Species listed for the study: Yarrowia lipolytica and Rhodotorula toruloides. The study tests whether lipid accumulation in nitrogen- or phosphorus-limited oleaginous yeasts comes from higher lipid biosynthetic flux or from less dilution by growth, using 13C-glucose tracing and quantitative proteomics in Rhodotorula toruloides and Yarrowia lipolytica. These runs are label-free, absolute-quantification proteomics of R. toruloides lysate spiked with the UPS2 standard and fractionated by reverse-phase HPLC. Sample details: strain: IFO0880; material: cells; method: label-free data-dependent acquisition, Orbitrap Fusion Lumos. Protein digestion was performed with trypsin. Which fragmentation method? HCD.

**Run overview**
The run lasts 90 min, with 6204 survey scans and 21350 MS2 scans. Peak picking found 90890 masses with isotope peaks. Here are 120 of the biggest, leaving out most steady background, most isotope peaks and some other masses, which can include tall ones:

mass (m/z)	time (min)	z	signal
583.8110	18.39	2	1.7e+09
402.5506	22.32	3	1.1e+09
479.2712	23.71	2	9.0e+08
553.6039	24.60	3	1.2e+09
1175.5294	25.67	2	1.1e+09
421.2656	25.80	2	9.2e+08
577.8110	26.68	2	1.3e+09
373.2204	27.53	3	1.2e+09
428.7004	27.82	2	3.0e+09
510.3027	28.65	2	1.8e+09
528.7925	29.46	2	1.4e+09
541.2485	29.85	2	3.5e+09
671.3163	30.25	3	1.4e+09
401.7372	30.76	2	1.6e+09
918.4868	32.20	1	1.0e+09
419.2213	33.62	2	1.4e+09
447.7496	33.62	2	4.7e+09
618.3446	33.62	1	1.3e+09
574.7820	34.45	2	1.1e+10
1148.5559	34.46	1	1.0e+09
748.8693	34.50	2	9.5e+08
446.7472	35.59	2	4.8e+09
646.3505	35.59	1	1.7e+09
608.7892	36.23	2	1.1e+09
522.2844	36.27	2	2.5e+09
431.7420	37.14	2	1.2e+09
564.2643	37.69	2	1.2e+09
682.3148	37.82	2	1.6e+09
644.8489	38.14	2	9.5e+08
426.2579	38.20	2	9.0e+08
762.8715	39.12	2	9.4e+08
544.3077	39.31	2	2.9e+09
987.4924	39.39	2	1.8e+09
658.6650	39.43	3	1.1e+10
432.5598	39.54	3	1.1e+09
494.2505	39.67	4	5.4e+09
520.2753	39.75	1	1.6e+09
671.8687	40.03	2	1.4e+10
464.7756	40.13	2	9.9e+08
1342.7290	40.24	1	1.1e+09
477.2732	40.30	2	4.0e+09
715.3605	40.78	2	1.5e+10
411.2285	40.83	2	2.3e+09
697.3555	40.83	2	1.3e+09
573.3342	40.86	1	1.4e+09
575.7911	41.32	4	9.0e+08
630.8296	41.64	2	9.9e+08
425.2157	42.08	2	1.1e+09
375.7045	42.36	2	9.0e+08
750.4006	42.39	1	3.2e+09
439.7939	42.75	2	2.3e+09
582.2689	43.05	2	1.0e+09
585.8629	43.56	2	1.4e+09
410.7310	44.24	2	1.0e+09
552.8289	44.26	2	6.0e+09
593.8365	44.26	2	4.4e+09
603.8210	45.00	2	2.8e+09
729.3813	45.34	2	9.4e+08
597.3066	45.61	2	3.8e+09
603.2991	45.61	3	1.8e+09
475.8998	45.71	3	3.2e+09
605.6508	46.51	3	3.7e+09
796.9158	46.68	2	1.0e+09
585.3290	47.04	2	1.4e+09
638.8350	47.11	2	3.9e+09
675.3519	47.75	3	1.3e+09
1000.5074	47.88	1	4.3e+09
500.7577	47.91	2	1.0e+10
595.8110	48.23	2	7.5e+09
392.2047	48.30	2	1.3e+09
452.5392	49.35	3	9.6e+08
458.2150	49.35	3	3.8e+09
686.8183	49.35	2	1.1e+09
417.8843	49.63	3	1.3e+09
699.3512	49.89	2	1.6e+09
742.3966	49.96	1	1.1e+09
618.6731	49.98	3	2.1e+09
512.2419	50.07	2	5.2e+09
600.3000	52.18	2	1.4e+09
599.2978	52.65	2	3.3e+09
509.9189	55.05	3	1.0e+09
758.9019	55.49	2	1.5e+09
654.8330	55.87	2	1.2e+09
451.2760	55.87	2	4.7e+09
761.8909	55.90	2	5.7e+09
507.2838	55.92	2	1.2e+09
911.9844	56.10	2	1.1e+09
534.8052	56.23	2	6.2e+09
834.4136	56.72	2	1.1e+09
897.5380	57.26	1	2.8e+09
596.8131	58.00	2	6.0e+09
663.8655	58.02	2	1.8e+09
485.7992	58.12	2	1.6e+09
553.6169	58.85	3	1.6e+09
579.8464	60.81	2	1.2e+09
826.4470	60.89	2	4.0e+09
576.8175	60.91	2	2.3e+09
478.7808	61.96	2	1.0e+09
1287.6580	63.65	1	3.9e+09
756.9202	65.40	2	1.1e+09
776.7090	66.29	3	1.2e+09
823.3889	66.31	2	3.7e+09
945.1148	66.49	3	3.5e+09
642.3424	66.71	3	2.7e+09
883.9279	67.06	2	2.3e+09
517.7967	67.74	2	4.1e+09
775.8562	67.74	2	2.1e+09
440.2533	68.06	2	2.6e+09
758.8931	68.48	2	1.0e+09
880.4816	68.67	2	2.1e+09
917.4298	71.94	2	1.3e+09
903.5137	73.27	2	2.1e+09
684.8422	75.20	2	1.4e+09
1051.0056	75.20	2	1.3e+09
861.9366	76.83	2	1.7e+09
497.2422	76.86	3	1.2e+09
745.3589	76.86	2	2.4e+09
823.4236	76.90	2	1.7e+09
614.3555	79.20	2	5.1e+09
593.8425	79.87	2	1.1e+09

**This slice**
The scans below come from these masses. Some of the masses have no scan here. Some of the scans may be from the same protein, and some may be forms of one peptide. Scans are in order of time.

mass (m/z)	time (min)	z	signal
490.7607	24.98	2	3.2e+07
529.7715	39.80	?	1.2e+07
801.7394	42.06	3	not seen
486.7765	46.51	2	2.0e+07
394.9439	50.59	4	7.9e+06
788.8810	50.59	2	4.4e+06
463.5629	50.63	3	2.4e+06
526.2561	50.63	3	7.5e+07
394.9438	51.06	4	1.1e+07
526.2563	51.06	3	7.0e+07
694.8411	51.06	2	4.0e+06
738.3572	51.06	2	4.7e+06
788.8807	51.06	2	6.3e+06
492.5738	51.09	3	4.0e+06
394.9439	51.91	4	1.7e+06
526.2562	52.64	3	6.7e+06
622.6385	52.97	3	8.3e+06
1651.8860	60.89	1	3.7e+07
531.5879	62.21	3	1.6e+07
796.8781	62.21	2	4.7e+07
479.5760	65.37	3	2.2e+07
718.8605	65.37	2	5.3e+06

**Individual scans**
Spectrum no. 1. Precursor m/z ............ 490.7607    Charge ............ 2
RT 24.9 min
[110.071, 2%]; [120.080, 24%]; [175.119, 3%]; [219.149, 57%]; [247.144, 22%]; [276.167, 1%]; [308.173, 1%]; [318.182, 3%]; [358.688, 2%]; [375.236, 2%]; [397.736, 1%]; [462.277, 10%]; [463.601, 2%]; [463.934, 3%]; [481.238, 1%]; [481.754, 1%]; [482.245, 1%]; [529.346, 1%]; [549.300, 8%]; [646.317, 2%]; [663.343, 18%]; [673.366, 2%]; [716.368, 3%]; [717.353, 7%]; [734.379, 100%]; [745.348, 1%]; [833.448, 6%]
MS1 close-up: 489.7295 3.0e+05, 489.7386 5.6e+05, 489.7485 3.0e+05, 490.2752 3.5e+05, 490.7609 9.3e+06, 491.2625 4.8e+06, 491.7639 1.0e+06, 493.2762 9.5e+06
Ion assignments: 175.119 (y1+ +R), 276.167 (y2+ +T), 375.236 (y3+ +V), 549.300 (y5+ +SS), 663.343 (y6+ +N), 734.379 (y7+ +A), 833.448 (y8+ +V), 247.144 (b2+ +FV), 318.182 (b3+ +A), 646.317 (y6-NH3+), 716.368 (y7-H2O+), 717.353 (y7-NH3+), 358.688 (y7-H2O++), 219.149 (a2+), 481.754 (precursor-H2O++), 482.245 (precursor-NH3++), 120.080 (imm(F))
Proposed peptide: FVANSSVTR, 99%
Source protein: BY PROTMAP: gi|472585839|gb|EMS23381.1| R3H domain containing protein [Rhodosporidium toruloides NP11] gi|647395767|emb|CDR37452.1| RHTO0S02e15038g1_1 [Rhodosporidium toruloides] (FGENESH: predicted gene_5.44, A0A0K3CCJ3)

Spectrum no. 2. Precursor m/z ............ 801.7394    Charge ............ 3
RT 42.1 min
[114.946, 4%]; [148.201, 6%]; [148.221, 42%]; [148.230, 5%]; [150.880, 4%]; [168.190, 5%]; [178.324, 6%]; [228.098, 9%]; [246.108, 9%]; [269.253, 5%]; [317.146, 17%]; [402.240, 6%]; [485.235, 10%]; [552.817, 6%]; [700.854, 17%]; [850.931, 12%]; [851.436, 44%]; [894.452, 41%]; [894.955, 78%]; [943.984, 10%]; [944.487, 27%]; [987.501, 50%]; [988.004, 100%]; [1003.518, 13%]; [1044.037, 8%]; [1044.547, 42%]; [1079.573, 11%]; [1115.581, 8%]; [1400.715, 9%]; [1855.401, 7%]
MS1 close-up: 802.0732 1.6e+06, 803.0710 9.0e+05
Ion assignments: 1400.715 (y14+), 700.854 (y14++), 850.931 (y17++ +GSR), 894.452 (y18++ +S), 943.984 (y19++ +V), 987.501 (y20++ +S), 1044.037 (y21++ +L), 1079.573 (y22++ +A), 246.108 (b3+ +SSA), 317.146 (b4+ +A), 1003.518 (b11+), 228.098 (b3-H2O+), 894.955 (y18++ isotope), 988.004 (y20++ isotope)
Proposed peptide: SSAALSVSGSRPPPSVASESSSSIR, 90%
Source protein: BY PROTMAP: gi|472585839|gb|EMS23381.1| R3H domain containing protein [Rhodosporidium toruloides NP11] gi|647395767|emb|CDR37452.1| RHTO0S02e15038g1_1 [Rhodosporidium toruloides] (FGENESH: predicted gene_5.44, A0A0K3CCJ3)

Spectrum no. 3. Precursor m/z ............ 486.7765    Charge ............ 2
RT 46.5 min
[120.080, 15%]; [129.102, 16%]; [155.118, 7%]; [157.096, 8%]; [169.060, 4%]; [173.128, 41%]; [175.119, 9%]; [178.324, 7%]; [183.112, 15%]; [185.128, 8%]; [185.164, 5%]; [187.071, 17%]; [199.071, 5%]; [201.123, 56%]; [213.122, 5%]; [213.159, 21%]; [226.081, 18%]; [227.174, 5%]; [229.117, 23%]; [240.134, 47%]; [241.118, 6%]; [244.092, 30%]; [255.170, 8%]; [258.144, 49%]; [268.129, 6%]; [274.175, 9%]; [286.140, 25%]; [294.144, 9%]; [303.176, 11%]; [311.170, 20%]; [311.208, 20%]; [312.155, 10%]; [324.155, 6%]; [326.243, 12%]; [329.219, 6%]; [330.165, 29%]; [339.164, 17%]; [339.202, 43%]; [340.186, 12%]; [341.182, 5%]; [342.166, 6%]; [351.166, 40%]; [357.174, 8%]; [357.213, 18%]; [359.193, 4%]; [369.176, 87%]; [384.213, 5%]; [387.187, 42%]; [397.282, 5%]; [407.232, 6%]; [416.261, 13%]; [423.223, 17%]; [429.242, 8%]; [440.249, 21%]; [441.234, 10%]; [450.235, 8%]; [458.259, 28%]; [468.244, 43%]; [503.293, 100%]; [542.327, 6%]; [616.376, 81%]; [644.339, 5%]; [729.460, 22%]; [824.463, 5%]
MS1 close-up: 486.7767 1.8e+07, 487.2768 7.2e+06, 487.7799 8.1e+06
Ion assignments: 175.119 (y1+ +R), 303.176 (y2+ +Q), 416.261 (y3+ +I), 503.293 (y4+ +S), 616.376 (y5+ +L), 729.460 (y6+ +I), 244.092 (b2+ +EN), 357.174 (b3+ +I), 226.081 (b2-H2O+), 339.164 (b3-H2O+)
Proposed peptide: ENILSIQR, 99%
Source protein: mitochondrial processing peptidase (FGENESH: predicted gene_11.13, A0A0K3CR23)

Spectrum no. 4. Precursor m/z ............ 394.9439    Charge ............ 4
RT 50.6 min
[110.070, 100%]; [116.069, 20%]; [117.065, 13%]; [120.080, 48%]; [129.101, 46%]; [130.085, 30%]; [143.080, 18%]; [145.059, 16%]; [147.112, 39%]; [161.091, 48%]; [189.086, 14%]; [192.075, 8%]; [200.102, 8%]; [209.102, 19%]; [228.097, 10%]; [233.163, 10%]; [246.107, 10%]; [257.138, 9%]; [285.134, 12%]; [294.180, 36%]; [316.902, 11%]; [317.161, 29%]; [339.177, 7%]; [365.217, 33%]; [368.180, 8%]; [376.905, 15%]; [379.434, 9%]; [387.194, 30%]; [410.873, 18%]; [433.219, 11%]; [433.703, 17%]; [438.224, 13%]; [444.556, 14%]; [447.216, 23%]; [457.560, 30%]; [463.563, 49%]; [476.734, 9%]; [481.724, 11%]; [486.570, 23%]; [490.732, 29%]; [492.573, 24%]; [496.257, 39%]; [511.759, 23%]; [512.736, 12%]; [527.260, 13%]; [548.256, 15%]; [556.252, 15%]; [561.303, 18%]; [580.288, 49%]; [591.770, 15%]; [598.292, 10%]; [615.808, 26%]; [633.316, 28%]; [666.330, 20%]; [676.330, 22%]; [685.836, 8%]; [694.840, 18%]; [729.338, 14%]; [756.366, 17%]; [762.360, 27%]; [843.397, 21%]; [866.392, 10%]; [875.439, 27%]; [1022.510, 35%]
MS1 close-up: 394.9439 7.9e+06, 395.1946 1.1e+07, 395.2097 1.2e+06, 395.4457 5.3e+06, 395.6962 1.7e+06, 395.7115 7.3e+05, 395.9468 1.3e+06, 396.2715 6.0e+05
Ion assignments: 147.112 (y1+ +K), 294.180 (y2+ +F), 365.217 (y3+ +A), 496.257 (y4+ +M), 633.316 (y5+ +H), 317.161 (y5++), 762.360 (y6+ +E), 875.439 (y7+ +L), 438.224 (y7++), 1022.510 (y8+ +F), 511.759 (y8++), 580.288 (y9++ +H), 387.194 (y9+++), 615.808 (y10++ +A), 410.873 (y10+++), 666.330 (y11++ +T), 444.556 (y11+++), 694.840 (y12++ +G), 463.563 (y12+++), 492.573 (y13+++ +S), 189.086 (b2+ +TS), 246.107 (b3+ +G), 129.101 (y1-H2O+), 130.085 (y1-NH3+), 685.836 (y12-H2O++), 228.097 (b3-H2O+), 161.091 (a2+), 117.065 (int SG-CO), 145.059 (int SG), 209.102 (int AH), 257.138 (int HF-CO), 285.134 (int HF), 527.260 (int HFLE), 110.070 (imm(H)), 120.080 (imm(F))
Proposed peptide: TSGTAHFLEHMAFK, 99%
Source protein: mitochondrial processing peptidase (FGENESH: predicted gene_11.13, A0A0K3CR23)

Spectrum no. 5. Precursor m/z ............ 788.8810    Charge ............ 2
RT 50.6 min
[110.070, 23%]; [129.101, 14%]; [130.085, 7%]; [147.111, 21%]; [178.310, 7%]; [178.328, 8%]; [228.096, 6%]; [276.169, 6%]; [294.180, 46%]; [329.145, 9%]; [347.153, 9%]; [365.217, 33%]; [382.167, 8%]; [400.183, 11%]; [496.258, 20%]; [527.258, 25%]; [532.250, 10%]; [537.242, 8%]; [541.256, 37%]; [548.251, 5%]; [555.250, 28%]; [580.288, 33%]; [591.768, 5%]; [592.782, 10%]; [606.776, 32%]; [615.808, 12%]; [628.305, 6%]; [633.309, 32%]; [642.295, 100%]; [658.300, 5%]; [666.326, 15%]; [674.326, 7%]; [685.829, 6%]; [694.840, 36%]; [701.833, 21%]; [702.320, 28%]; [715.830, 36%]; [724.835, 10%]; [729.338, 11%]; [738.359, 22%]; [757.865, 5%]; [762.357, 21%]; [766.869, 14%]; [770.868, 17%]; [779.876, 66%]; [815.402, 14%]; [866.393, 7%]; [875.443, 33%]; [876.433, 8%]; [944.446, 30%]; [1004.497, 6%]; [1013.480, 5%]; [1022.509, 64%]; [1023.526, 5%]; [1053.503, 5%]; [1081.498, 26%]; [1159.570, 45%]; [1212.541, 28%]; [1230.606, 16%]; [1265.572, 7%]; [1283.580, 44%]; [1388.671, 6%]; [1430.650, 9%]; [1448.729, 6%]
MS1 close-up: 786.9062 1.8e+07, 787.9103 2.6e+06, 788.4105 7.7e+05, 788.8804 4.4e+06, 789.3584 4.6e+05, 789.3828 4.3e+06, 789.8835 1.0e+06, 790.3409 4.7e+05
Same neutral mass as scan 4, in a different charge state and at about the same time. Shared peaks include scan 4's y5+, y6+, y7+, y8+, y9++, y10++, y11++ and y12++.
Ion assignments: 147.111 (y1+ +K), 294.180 (y2+ +F), 365.217 (y3+ +A), 496.258 (y4+ +M), 633.309 (y5+ +H), 762.357 (y6+ +E), 875.443 (y7+ +L), 1022.509 (y8+ +F), 1159.570 (y9+ +H), 580.288 (y9++), 1230.606 (y10+ +A), 615.808 (y10++), 666.326 (y11++ +T), 1388.671 (y12+ +G), 694.840 (y12++), 738.359 (y13++ +S), 347.153 (b4+), 555.250 (b6+ +AH), 702.320 (b7+ +F), 815.402 (b8+ +L), 944.446 (b9+ +E), 1081.498 (b10+ +H), 541.256 (b10++), 1212.541 (b11+ +M), 606.776 (b11++), 1283.580 (b12+ +A), 642.295 (b12++), 1430.650 (b13+ +F), 715.830 (b13++), 129.101 (y1-H2O+), 130.085 (y1-NH3+), 276.169 (y2-H2O+), 1004.497 (y8-H2O+), 685.829 (y12-H2O++), 228.096 (b3-H2O+), 329.145 (b4-H2O+), 400.183 (b5-H2O+), 537.242 (b6-H2O+), 532.250 (b10-H2O++), 1265.572 (b12-H2O+), 527.258 (a6+), 674.326 (a7+), 1053.503 (a10+), 779.876 (precursor-H2O++), 110.070 (imm(H))
Proposed peptide: TSGTAHFLEHMAFK, 99%
Source protein: mitochondrial processing peptidase (FGENESH: predicted gene_11.13, A0A0K3CR23)

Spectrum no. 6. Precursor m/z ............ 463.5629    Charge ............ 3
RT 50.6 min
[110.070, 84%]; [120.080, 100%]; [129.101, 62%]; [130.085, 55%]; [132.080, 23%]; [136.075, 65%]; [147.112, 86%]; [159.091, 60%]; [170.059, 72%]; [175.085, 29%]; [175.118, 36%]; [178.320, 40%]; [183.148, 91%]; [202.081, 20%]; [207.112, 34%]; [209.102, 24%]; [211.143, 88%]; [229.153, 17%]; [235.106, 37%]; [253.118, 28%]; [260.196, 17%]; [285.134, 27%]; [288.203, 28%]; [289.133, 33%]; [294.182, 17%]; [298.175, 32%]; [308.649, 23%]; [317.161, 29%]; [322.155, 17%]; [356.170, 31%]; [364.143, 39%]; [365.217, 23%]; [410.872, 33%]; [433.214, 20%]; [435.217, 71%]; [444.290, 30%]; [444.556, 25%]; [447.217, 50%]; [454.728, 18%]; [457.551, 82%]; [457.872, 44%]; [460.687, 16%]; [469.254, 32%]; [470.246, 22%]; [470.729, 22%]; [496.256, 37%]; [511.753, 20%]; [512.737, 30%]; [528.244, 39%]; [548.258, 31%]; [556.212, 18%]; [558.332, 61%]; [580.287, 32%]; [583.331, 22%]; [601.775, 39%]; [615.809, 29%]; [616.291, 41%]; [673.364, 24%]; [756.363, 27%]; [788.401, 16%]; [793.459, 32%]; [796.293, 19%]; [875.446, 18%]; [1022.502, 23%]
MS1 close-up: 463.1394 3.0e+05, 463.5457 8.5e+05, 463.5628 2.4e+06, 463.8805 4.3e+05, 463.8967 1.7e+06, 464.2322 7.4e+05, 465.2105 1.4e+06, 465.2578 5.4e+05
Relative to scan 4, this peptide measures about 188.08 Da lighter. The peaks in common include that scan's y5++, y7+, y8+, y8++, y9++, y10++, y10+++ and y11+++.
Ion assignments: 147.112 (y1+ +K), 294.182 (y2+ +F), 365.217 (y3+ +A), 496.256 (y4+ +M), 317.161 (y5++ +H), 875.446 (y7+ +LE), 1022.502 (y8+ +F), 511.753 (y8++), 580.287 (y9++ +H), 615.809 (y10++ +A), 410.872 (y10+++), 444.556 (y11+++ +T), 756.363 (b7+), 447.217 (b8++ +H), 512.737 (b9++ +M), 548.258 (b10++ +A), 129.101 (y1-H2O+), 130.085 (y1-NH3+), 616.291 (y5-NH3+), 308.649 (y5-NH3++), 175.085 (b4-H2O++), 356.170 (int AHF), 469.254 (int AHFL), 110.070 (imm(H)), 120.080 (imm(F))
Proposed peptide: GTAHFLEHMAFK, 99%
Source protein: mitochondrial processing peptidase (FGENESH: predicted gene_11.13, A0A0K3CR23)

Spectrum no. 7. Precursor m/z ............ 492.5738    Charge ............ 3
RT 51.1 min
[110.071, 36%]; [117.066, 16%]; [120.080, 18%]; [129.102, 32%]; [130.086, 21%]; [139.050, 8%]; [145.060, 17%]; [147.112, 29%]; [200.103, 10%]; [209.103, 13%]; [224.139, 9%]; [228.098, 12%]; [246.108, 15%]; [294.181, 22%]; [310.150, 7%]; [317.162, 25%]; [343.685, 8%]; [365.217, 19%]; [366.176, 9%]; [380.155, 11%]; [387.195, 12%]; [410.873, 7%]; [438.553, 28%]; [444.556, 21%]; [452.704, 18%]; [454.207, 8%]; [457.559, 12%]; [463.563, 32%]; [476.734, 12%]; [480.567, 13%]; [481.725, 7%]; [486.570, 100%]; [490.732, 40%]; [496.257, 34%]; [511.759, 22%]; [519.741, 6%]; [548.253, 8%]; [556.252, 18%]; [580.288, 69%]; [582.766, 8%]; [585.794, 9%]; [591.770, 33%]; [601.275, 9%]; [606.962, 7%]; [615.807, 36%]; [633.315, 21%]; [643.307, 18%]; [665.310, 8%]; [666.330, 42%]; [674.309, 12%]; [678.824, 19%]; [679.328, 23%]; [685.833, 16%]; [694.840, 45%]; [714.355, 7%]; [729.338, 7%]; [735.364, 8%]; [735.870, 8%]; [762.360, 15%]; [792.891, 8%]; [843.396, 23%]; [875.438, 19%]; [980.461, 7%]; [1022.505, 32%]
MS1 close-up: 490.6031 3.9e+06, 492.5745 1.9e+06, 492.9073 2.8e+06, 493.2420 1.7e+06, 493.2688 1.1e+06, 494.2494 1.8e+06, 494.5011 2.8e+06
Compared with scan 6, this peptide measures about 87.03 Da heavier. The peaks in common include scan 6's y5++, y7+, y8+, y8++, y9++, y10++, y10+++ and y11+++. Shifted by that mass, divided by the ion's charge: that scan's b7+ to 843.396 (b8+ here), b8++ to 490.732 (b9++ here), b9++ to 556.252 (b10++ here), b10++ to 591.770 (b11++ here).
Ion assignments: 147.112 (y1+ +K), 294.181 (y2+ +F), 365.217 (y3+ +A), 496.257 (y4+ +M), 633.315 (y5+ +H), 317.162 (y5++), 762.360 (y6+ +E), 875.438 (y7+ +L), 1022.505 (y8+ +F), 511.759 (y8++), 580.288 (y9++ +H), 615.807 (y10++ +A), 410.873 (y10+++), 666.330 (y11++ +T), 444.556 (y11+++), 694.840 (y12++ +G), 463.563 (y12+++), 145.060 (b2+ +SG), 246.108 (b3+ +T), 454.207 (b5+ +AH), 601.275 (b6+ +F), 714.355 (b7+ +L), 843.396 (b8+ +E), 980.461 (b9+ +H), 490.732 (b9++), 556.252 (b10++ +M), 591.770 (b11++ +A), 665.310 (b12++ +F), 129.102 (y1-H2O+), 130.086 (y1-NH3+), 685.833 (y12-H2O++), 228.098 (b3-H2O+), 481.725 (b9-H2O++), 582.766 (b11-H2O++), 117.066 (a2+), 486.570 (precursor-H2O+++), 209.103 (int AH), 310.150 (int TAH), 110.071 (imm(H)), 120.080 (imm(F))
Proposed peptide: SGTAHFLEHMAFK, 99%
Source protein: mitochondrial processing peptidase (FGENESH: predicted gene_11.13, A0A0K3CR23)

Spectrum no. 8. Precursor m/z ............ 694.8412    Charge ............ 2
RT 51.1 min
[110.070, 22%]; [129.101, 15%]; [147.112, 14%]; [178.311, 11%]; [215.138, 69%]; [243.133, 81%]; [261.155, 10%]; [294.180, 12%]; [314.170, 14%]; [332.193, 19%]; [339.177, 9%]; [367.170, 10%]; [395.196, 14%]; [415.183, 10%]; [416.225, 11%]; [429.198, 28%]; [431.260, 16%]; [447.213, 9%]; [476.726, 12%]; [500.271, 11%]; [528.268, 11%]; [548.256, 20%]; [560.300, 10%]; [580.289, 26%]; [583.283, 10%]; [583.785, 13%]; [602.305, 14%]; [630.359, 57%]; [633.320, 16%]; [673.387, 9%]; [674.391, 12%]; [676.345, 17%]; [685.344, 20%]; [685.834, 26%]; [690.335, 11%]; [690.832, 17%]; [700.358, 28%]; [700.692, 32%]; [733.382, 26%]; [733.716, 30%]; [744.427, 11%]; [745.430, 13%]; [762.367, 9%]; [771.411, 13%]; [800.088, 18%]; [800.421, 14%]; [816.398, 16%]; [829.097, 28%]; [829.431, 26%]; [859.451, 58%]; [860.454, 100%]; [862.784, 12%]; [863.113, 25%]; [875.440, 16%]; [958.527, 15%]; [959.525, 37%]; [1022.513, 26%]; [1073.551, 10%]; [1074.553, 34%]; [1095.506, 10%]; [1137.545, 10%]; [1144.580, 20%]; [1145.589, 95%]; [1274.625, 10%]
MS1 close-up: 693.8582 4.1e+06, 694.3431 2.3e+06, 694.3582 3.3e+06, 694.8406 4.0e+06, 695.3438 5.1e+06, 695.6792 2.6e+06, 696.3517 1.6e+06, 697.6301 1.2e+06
The same neutral mass as scan 6, at another charge and at about the same time. Recurring here: scan 6's b8++, b10++, y1+, y2+, y7+, y8+ and y9++.
Ion assignments: 147.112 (y1+ +K), 294.180 (y2+ +F), 633.320 (y5+ +HMA), 762.367 (y6+ +E), 875.440 (y7+ +L), 1022.513 (y8+ +F), 580.289 (y9++ +H), 367.170 (b4+), 314.170 (b6++ +FL), 447.213 (b8++ +EH), 1095.506 (b10+ +MA), 548.256 (b10++), 129.101 (y1-H2O+), 339.177 (a4+), 685.834 (precursor-H2O++), 110.070 (imm(H))
Proposed peptide: GTAHFLEHMAFK, 99%
Source protein: mitochondrial processing peptidase (FGENESH: predicted gene_11.13, A0A0K3CR23)

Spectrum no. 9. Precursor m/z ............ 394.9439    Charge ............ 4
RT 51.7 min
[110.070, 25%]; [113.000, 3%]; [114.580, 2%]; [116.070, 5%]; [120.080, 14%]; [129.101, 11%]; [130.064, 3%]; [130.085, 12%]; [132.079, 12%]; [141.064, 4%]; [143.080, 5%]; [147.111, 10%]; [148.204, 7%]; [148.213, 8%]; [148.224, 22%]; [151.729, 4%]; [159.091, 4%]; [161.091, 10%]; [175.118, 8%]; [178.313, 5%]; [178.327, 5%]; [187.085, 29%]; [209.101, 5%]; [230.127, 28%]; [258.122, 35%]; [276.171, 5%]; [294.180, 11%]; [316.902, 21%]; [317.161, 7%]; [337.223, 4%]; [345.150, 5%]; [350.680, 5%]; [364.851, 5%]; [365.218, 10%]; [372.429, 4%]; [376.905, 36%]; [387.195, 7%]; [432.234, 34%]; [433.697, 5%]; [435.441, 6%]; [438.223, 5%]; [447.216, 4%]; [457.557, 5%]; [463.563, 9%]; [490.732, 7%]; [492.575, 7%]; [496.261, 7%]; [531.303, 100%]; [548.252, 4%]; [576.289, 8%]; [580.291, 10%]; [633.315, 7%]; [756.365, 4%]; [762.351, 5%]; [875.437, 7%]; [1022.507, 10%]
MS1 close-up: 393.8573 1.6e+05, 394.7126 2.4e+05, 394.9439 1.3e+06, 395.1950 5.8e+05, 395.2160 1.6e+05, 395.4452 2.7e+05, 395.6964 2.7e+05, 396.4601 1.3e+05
The same precursor as scan 4. The peaks in common include scan 4's y6+, y7+, y7++, y8+, y9++, y9+++, y12+++ and y13+++.
Ion assignments: 147.111 (y1+ +K), 294.180 (y2+ +F), 365.218 (y3+ +A), 496.261 (y4+ +M), 633.315 (y5+ +H), 317.161 (y5++), 762.351 (y6+ +E), 875.437 (y7+ +L), 438.223 (y7++), 1022.507 (y8+ +F), 580.291 (y9++ +H), 387.195 (y9+++), 463.563 (y12+++ +GTA), 492.575 (y13+++ +S), 129.101 (y1-H2O+), 130.085 (y1-NH3+), 276.171 (y2-H2O+), 161.091 (a2+), 110.070 (imm(H)), 120.080 (imm(F))
Proposed peptide: TSGTAHFLEHMAFK, 99%
Source protein: mitochondrial processing peptidase (FGENESH: predicted gene_11.13, A0A0K3CR23)

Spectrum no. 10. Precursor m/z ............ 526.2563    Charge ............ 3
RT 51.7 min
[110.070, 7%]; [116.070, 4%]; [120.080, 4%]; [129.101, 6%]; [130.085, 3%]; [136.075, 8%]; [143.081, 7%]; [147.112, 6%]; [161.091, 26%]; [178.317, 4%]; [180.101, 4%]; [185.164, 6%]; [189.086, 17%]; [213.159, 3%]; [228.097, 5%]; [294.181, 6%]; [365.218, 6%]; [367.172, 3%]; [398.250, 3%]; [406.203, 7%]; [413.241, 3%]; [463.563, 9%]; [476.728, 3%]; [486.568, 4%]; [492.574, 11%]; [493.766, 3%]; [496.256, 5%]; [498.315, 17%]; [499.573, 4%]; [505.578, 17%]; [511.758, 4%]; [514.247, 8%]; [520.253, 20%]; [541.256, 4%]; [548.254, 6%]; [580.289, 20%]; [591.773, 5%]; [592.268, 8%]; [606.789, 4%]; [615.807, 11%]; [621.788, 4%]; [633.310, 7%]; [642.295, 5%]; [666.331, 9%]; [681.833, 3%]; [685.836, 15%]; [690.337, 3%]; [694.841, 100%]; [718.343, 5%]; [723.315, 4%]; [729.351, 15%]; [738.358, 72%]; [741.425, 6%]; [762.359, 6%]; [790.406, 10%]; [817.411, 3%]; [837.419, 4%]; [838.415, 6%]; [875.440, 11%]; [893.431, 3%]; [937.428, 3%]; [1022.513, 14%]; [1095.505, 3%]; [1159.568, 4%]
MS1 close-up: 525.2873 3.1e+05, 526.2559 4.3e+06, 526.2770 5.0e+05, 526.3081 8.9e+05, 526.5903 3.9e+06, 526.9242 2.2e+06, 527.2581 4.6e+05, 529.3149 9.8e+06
Same neutral mass as scan 5, in a different charge state. The peaks in common include that scan's y7+, y8+, y9+, y9++, y10++, y11++, y12++ and y13++.
Ion assignments: 147.112 (y1+ +K), 294.181 (y2+ +F), 365.218 (y3+ +A), 496.256 (y4+ +M), 633.310 (y5+ +H), 762.359 (y6+ +E), 875.440 (y7+ +L), 1022.513 (y8+ +F), 511.758 (y8++), 1159.568 (y9+ +H), 580.289 (y9++), 615.807 (y10++ +A), 666.331 (y11++ +T), 694.841 (y12++ +G), 463.563 (y12+++), 738.358 (y13++ +S), 492.574 (y13+++), 189.086 (b2+ +TS), 541.256 (b10++), 642.295 (b12++ +MA), 129.101 (y1-H2O+), 130.085 (y1-NH3+), 685.836 (y12-H2O++), 729.351 (y13-H2O++), 228.097 (b3-H2O+), 161.091 (a2+), 520.253 (precursor-H2O+++), 367.172 (int GTAH), 110.070 (imm(H)), 120.080 (imm(F))
Proposed peptide: TSGTAHFLEHMAFK, 99%
Source protein: mitochondrial processing peptidase (FGENESH: predicted gene_11.13, A0A0K3CR23)

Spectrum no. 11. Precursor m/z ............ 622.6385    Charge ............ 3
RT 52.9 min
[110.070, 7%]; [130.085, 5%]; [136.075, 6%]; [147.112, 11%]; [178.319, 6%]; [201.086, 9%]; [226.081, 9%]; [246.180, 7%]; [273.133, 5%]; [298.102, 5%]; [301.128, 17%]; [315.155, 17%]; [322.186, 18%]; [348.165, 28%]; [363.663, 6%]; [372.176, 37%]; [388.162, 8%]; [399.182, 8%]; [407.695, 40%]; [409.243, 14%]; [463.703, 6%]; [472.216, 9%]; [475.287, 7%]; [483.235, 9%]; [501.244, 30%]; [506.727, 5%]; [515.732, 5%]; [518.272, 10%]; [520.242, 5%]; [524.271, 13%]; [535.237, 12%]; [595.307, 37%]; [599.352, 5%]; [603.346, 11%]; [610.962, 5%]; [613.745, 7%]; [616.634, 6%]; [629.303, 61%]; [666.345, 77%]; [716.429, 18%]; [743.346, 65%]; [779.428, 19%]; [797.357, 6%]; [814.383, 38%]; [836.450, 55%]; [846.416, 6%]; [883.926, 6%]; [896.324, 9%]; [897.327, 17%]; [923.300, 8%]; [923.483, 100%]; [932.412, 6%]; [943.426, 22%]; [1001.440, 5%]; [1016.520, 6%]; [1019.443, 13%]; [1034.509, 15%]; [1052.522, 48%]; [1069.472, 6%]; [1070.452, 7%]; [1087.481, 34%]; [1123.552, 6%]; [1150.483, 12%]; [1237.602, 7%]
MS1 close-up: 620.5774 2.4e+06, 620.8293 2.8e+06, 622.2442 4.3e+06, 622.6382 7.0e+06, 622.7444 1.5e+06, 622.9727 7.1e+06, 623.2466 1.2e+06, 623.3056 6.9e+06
Ion assignments: 147.112 (y1+ +K), 246.180 (y2+ +V), 409.243 (y3+ +Y), 524.271 (y4+ +D), 595.307 (y5+ +A), 666.345 (y6+ +A), 779.428 (y7+ +L), 836.450 (y8+ +G), 923.483 (y9+ +S), 1052.522 (y10+ +E), 1123.552 (y11+ +A), 1237.602 (y12+ +N), 301.128 (b2+ +HY), 388.162 (b3+ +S), 501.244 (b4+ +L), 629.303 (b5+ +Q), 315.155 (b5++), 743.346 (b6+ +N), 372.176 (b6++), 814.383 (b7+ +A), 407.695 (b7++), 943.426 (b8+ +E), 472.216 (b8++), 515.732 (b9++ +S), 1087.481 (b10+ +G), 130.085 (y1-NH3+), 1034.509 (y10-H2O+), 483.235 (b4-H2O+), 363.663 (b6-NH3++), 797.357 (b7-NH3+), 399.182 (b7-NH3++), 463.703 (b8-NH3++), 506.727 (b9-H2O++), 1069.472 (b10-H2O+), 1070.452 (b10-NH3+), 535.237 (b10-H2O++), 273.133 (a2+), 616.634 (precursor-H2O+++), 201.086 (int AE), 110.070 (imm(H)), 136.075 (imm(Y))
Proposed peptide: HYSLQNAESGLAADYVK, 99%
Source protein: BY PROTMAP: gi|472584887|gb|EMS22462.1| PH domain containing protein [Rhodosporidium toruloides NP11] gi|647400978|emb|CDR46885.1| RHTO0S13e02916g1_1 [Rhodosporidium toruloides] (FGENESH: predicted gene_18.13, A0A0K3CVZ1)

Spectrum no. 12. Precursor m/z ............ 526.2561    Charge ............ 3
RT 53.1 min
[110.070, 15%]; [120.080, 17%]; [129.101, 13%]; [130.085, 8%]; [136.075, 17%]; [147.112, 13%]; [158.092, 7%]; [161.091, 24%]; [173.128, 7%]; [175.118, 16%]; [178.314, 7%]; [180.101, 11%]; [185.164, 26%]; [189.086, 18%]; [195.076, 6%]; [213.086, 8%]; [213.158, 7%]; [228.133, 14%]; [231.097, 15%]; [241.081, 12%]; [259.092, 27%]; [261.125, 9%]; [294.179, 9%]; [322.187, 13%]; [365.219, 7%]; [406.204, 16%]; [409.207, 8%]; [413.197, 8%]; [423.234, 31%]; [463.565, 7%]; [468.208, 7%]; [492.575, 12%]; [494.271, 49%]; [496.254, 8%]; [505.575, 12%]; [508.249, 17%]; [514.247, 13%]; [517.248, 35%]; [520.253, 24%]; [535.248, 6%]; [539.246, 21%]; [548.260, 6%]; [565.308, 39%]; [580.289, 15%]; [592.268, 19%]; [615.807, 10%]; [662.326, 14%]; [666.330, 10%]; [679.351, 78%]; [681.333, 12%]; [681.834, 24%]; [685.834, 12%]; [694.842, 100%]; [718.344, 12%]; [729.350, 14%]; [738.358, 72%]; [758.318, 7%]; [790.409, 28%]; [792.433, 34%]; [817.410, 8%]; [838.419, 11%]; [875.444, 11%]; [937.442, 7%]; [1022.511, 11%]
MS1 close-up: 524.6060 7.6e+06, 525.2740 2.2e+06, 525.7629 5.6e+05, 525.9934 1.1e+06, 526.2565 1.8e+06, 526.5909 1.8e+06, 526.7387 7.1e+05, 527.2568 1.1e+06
Same neutral mass as scan 4, at another charge, but 3 min later. Shared peaks include scan 4's y7+, y8+, y9++, y10++, y11++, y12++, y12+++ and y13+++.
Ion assignments: 147.112 (y1+ +K), 294.179 (y2+ +F), 365.219 (y3+ +A), 496.254 (y4+ +M), 875.444 (y7+ +LEH), 1022.511 (y8+ +F), 580.289 (y9++ +H), 615.807 (y10++ +A), 666.330 (y11++ +T), 694.842 (y12++ +G), 463.565 (y12+++), 738.358 (y13++ +S), 492.575 (y13+++), 189.086 (b2+ +TS), 129.101 (y1-H2O+), 130.085 (y1-NH3+), 685.834 (y12-H2O++), 729.350 (y13-H2O++), 161.091 (a2+), 520.253 (precursor-H2O+++), 110.070 (imm(H)), 120.080 (imm(F))
Proposed peptide: TSGTAHFLEHMAFK, 99%
Source protein: mitochondrial processing peptidase (FGENESH: predicted gene_11.13, A0A0K3CR23)

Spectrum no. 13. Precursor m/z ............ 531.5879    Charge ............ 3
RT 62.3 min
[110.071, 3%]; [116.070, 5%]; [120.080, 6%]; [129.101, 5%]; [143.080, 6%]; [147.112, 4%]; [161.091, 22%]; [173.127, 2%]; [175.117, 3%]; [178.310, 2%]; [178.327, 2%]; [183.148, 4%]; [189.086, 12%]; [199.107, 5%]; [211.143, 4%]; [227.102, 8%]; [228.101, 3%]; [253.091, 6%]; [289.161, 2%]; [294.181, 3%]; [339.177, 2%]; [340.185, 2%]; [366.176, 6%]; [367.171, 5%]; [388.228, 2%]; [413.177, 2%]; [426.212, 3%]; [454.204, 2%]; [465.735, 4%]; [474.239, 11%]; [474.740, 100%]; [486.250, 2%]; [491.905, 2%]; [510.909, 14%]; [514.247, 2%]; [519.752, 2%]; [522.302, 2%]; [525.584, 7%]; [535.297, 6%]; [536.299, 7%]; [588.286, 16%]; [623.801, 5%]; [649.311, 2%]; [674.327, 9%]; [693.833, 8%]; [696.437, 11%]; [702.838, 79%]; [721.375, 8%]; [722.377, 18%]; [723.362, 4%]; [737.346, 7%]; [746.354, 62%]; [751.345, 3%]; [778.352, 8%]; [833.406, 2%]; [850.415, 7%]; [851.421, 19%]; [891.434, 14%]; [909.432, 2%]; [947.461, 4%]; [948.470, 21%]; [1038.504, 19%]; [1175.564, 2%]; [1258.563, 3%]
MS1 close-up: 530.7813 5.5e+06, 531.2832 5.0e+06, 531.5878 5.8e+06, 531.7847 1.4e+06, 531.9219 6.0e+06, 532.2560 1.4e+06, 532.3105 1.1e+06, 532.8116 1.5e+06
Against scan 5, this peptide measures about 15.99 Da heavier. Recurring here: scan 5's y1+ and y2+. Shifted by that mass: scan 5's y5+ to 649.311, y6+ to 778.352, y7+ to 891.434, y8+ to 1038.504, y9+ to 1175.564.
Ion assignments: 147.112 (y1+ +K), 294.181 (y2+ +F), 649.311 (y5+ +HM(ox)A), 778.352 (y6+ +E), 891.434 (y7+ +L), 1038.504 (y8+ +F), 519.752 (y8++), 1175.564 (y9+ +H), 588.286 (y9++), 623.801 (y10++ +A), 674.327 (y11++ +T), 702.838 (y12++ +G), 746.354 (y13++ +S), 189.086 (b2+ +TS), 129.101 (y1-H2O+), 693.833 (y12-H2O++), 737.346 (y13-H2O++), 161.091 (a2+), 525.584 (precursor-H2O+++), 367.171 (int GTAH), 110.071 (imm(H)), 120.080 (imm(F))
Proposed peptide: TSGTAHFLEHM(ox)AFK, 99%
Source protein: mitochondrial processing peptidase (FGENESH: predicted gene_11.13, A0A0K3CR23)

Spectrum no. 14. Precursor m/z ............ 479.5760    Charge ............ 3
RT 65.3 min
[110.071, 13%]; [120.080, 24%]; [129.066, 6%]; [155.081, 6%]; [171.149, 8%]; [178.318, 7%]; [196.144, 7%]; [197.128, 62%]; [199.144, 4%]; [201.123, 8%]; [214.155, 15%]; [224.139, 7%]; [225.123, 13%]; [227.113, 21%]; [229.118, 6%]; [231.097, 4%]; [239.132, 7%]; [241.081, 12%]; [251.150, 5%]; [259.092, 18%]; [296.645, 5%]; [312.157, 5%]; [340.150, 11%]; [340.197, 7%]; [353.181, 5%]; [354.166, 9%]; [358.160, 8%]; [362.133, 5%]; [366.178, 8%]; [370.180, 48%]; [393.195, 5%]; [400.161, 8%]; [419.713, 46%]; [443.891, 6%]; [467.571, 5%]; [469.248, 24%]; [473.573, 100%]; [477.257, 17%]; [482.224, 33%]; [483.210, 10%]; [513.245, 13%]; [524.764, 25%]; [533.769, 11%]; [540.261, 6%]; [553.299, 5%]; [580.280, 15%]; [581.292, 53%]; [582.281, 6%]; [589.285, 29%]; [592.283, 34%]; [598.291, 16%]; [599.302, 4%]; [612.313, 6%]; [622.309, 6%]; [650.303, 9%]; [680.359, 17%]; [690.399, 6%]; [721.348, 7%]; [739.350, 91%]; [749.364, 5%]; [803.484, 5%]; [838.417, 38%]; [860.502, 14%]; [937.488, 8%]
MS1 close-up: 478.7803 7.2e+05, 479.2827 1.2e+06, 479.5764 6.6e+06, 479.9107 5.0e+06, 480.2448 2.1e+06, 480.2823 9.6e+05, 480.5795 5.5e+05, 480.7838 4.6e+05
Ion assignments: 227.113 (y2+ +HA), 340.197 (y3+ +L), 477.257 (y4+ +H), 239.132 (y4++), 592.283 (y5+ +D), 296.645 (y5++), 739.350 (y6+ +F), 370.180 (y6++), 838.417 (y7+ +V), 419.713 (y7++), 937.488 (y8+ +V), 469.248 (y8++), 533.769 (y9++ +E), 598.291 (y10++ +E), 599.302 (b5+), 524.764 (y9-H2O++), 589.285 (y10-H2O++), 224.139 (b2-H2O+), 225.123 (b2-NH3+), 353.181 (b3-H2O+), 354.166 (b3-NH3+), 482.224 (b4-H2O+), 483.210 (b4-NH3+), 581.292 (b5-H2O+), 582.281 (b5-NH3+), 680.359 (b6-H2O+), 540.261 (b9-H2O++), 214.155 (a2+), 473.573 (precursor-H2O+++), 171.149 (int VV-CO), 199.144 (int VV), 201.123 (int EV-CO), 229.118 (int EV), 231.097 (int EE-CO), 241.081 (int EE-H2O), 251.150 (int HL), 259.092 (int EE), 340.150 (int EEV-H2O), 358.160 (int EEV), 366.178 (int DHL), 400.161 (int FDH), 513.245 (int FDHL), 110.071 (imm(H)), 120.080 (imm(F))
Proposed peptide: QLEEVVFDHLHA, 99%
Source protein: mitochondrial processing peptidase (FGENESH: predicted gene_11.13, A0A0K3CR23)

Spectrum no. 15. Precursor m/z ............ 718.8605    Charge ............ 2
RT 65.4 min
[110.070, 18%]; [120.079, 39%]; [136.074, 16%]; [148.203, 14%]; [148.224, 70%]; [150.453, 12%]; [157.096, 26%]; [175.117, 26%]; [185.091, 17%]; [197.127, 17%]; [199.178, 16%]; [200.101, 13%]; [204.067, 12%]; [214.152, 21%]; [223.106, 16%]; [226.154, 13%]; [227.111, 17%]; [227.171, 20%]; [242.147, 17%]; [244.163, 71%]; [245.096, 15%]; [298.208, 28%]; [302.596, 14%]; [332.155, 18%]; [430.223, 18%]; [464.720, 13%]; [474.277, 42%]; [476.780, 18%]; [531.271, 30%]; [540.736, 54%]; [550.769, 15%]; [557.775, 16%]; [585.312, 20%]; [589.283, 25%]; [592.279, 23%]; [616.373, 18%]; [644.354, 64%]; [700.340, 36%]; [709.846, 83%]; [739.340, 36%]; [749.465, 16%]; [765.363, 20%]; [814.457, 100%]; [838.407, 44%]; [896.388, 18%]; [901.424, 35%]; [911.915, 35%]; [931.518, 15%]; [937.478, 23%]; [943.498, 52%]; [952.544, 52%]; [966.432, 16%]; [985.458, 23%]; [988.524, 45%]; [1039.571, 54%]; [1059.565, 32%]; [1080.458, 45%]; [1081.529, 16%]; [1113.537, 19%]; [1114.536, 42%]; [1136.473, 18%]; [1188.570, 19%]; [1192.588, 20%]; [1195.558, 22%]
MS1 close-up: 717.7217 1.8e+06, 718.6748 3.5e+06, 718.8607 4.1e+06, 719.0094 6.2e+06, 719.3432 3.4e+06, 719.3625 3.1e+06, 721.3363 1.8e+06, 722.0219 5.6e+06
Same neutral mass as scan 14, at another charge and at about the same time. Shared peaks include that scan's y2+, y5+, y6+, y7+ and y8+.
Ion assignments: 227.111 (y2+ +HA), 592.279 (y5+ +DHL), 739.340 (y6+ +F), 838.407 (y7+ +V), 937.478 (y8+ +V), 1195.558 (y10+ +EE), 242.147 (b2+ +QL), 589.283 (y10-H2O++), 1192.588 (b10-H2O+), 214.152 (a2+), 709.846 (precursor-H2O++), 110.070 (imm(H)), 120.079 (imm(F))
Proposed peptide: QLEEVVFDHLHA, 99%
Source protein: mitochondrial processing peptidase (FGENESH: predicted gene_11.13, A0A0K3CR23)

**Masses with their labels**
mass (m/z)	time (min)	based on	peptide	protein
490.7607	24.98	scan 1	FVANSSVTR	BY PROTMAP: gi|472585839|gb|EMS23381.1| R3H domain containing protein [Rhodosporidium toruloides NP11] gi|647395767|emb|CDR37452.1| RHTO0S02e15038g1_1 [Rhodosporidium toruloides] (A0A0K3CCJ3)
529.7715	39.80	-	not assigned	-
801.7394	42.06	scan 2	SSAALSVSGSRPPPSVASESSSSIR	BY PROTMAP: gi|472585839|gb|EMS23381.1| R3H domain containing protein [Rhodosporidium toruloides NP11] gi|647395767|emb|CDR37452.1| RHTO0S02e15038g1_1 [Rhodosporidium toruloides] (A0A0K3CCJ3)
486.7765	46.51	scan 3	ENILSIQR	mitochondrial processing peptidase (A0A0K3CR23)
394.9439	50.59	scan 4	TSGTAHFLEHMAFK	mitochondrial processing peptidase (A0A0K3CR23)
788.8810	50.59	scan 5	TSGTAHFLEHMAFK	mitochondrial processing peptidase (A0A0K3CR23)
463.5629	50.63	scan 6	GTAHFLEHMAFK	mitochondrial processing peptidase (A0A0K3CR23)
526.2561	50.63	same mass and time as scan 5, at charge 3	TSGTAHFLEHMAFK	mitochondrial processing peptidase (A0A0K3CR23)
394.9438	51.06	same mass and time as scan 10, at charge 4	TSGTAHFLEHMAFK	mitochondrial processing peptidase (A0A0K3CR23)
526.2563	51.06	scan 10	TSGTAHFLEHMAFK	mitochondrial processing peptidase (A0A0K3CR23)
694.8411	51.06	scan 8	GTAHFLEHMAFK	mitochondrial processing peptidase (A0A0K3CR23)
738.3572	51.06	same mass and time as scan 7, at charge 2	SGTAHFLEHMAFK	mitochondrial processing peptidase (A0A0K3CR23)
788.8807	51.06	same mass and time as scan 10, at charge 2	TSGTAHFLEHMAFK	mitochondrial processing peptidase (A0A0K3CR23)
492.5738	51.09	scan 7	SGTAHFLEHMAFK	mitochondrial processing peptidase (A0A0K3CR23)
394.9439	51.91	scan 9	TSGTAHFLEHMAFK	mitochondrial processing peptidase (A0A0K3CR23)
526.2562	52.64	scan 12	TSGTAHFLEHMAFK	mitochondrial processing peptidase (A0A0K3CR23)
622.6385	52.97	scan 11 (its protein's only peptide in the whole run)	HYSLQNAESGLAADYVK	BY PROTMAP: gi|472584887|gb|EMS22462.1| PH domain containing protein [Rhodosporidium toruloides NP11] gi|647400978|emb|CDR46885.1| RHTO0S13e02916g1_1 [Rhodosporidium toruloides] (A0A0K3CVZ1) (rests on one peptide)
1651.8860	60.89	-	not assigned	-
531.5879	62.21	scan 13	TSGTAHFLEHM(ox)AFK	mitochondrial processing peptidase (A0A0K3CR23)
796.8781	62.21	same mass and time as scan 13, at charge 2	TSGTAHFLEHM(ox)AFK	mitochondrial processing peptidase (A0A0K3CR23)
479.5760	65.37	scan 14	QLEEVVFDHLHA	mitochondrial processing peptidase (A0A0K3CR23)
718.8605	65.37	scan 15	QLEEVVFDHLHA	mitochondrial processing peptidase (A0A0K3CR23)

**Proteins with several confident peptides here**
- Scans 1 and 2: 2 peptides of BY PROTMAP: gi|472585839|gb|EMS23381.1| R3H domain containing protein [Rhodosporidium toruloides NP11] gi|647395767|emb|CDR37452.1| RHTO0S02e15038g1_1 [Rhodosporidium toruloides] (FGENESH: predicted gene_5.44, A0A0K3CCJ3). These scans cover residues 198-206 and 444-468 of its 996 residues.
- Scans 3, 4, 5, 6, 7, 8, 9, 10, 12, 13, 14 and 15: 5 peptides of mitochondrial processing peptidase (FGENESH: predicted gene_11.13, A0A0K3CR23). These scans cover residues 69-82, 161-172 and 189-196 of its 467 residues.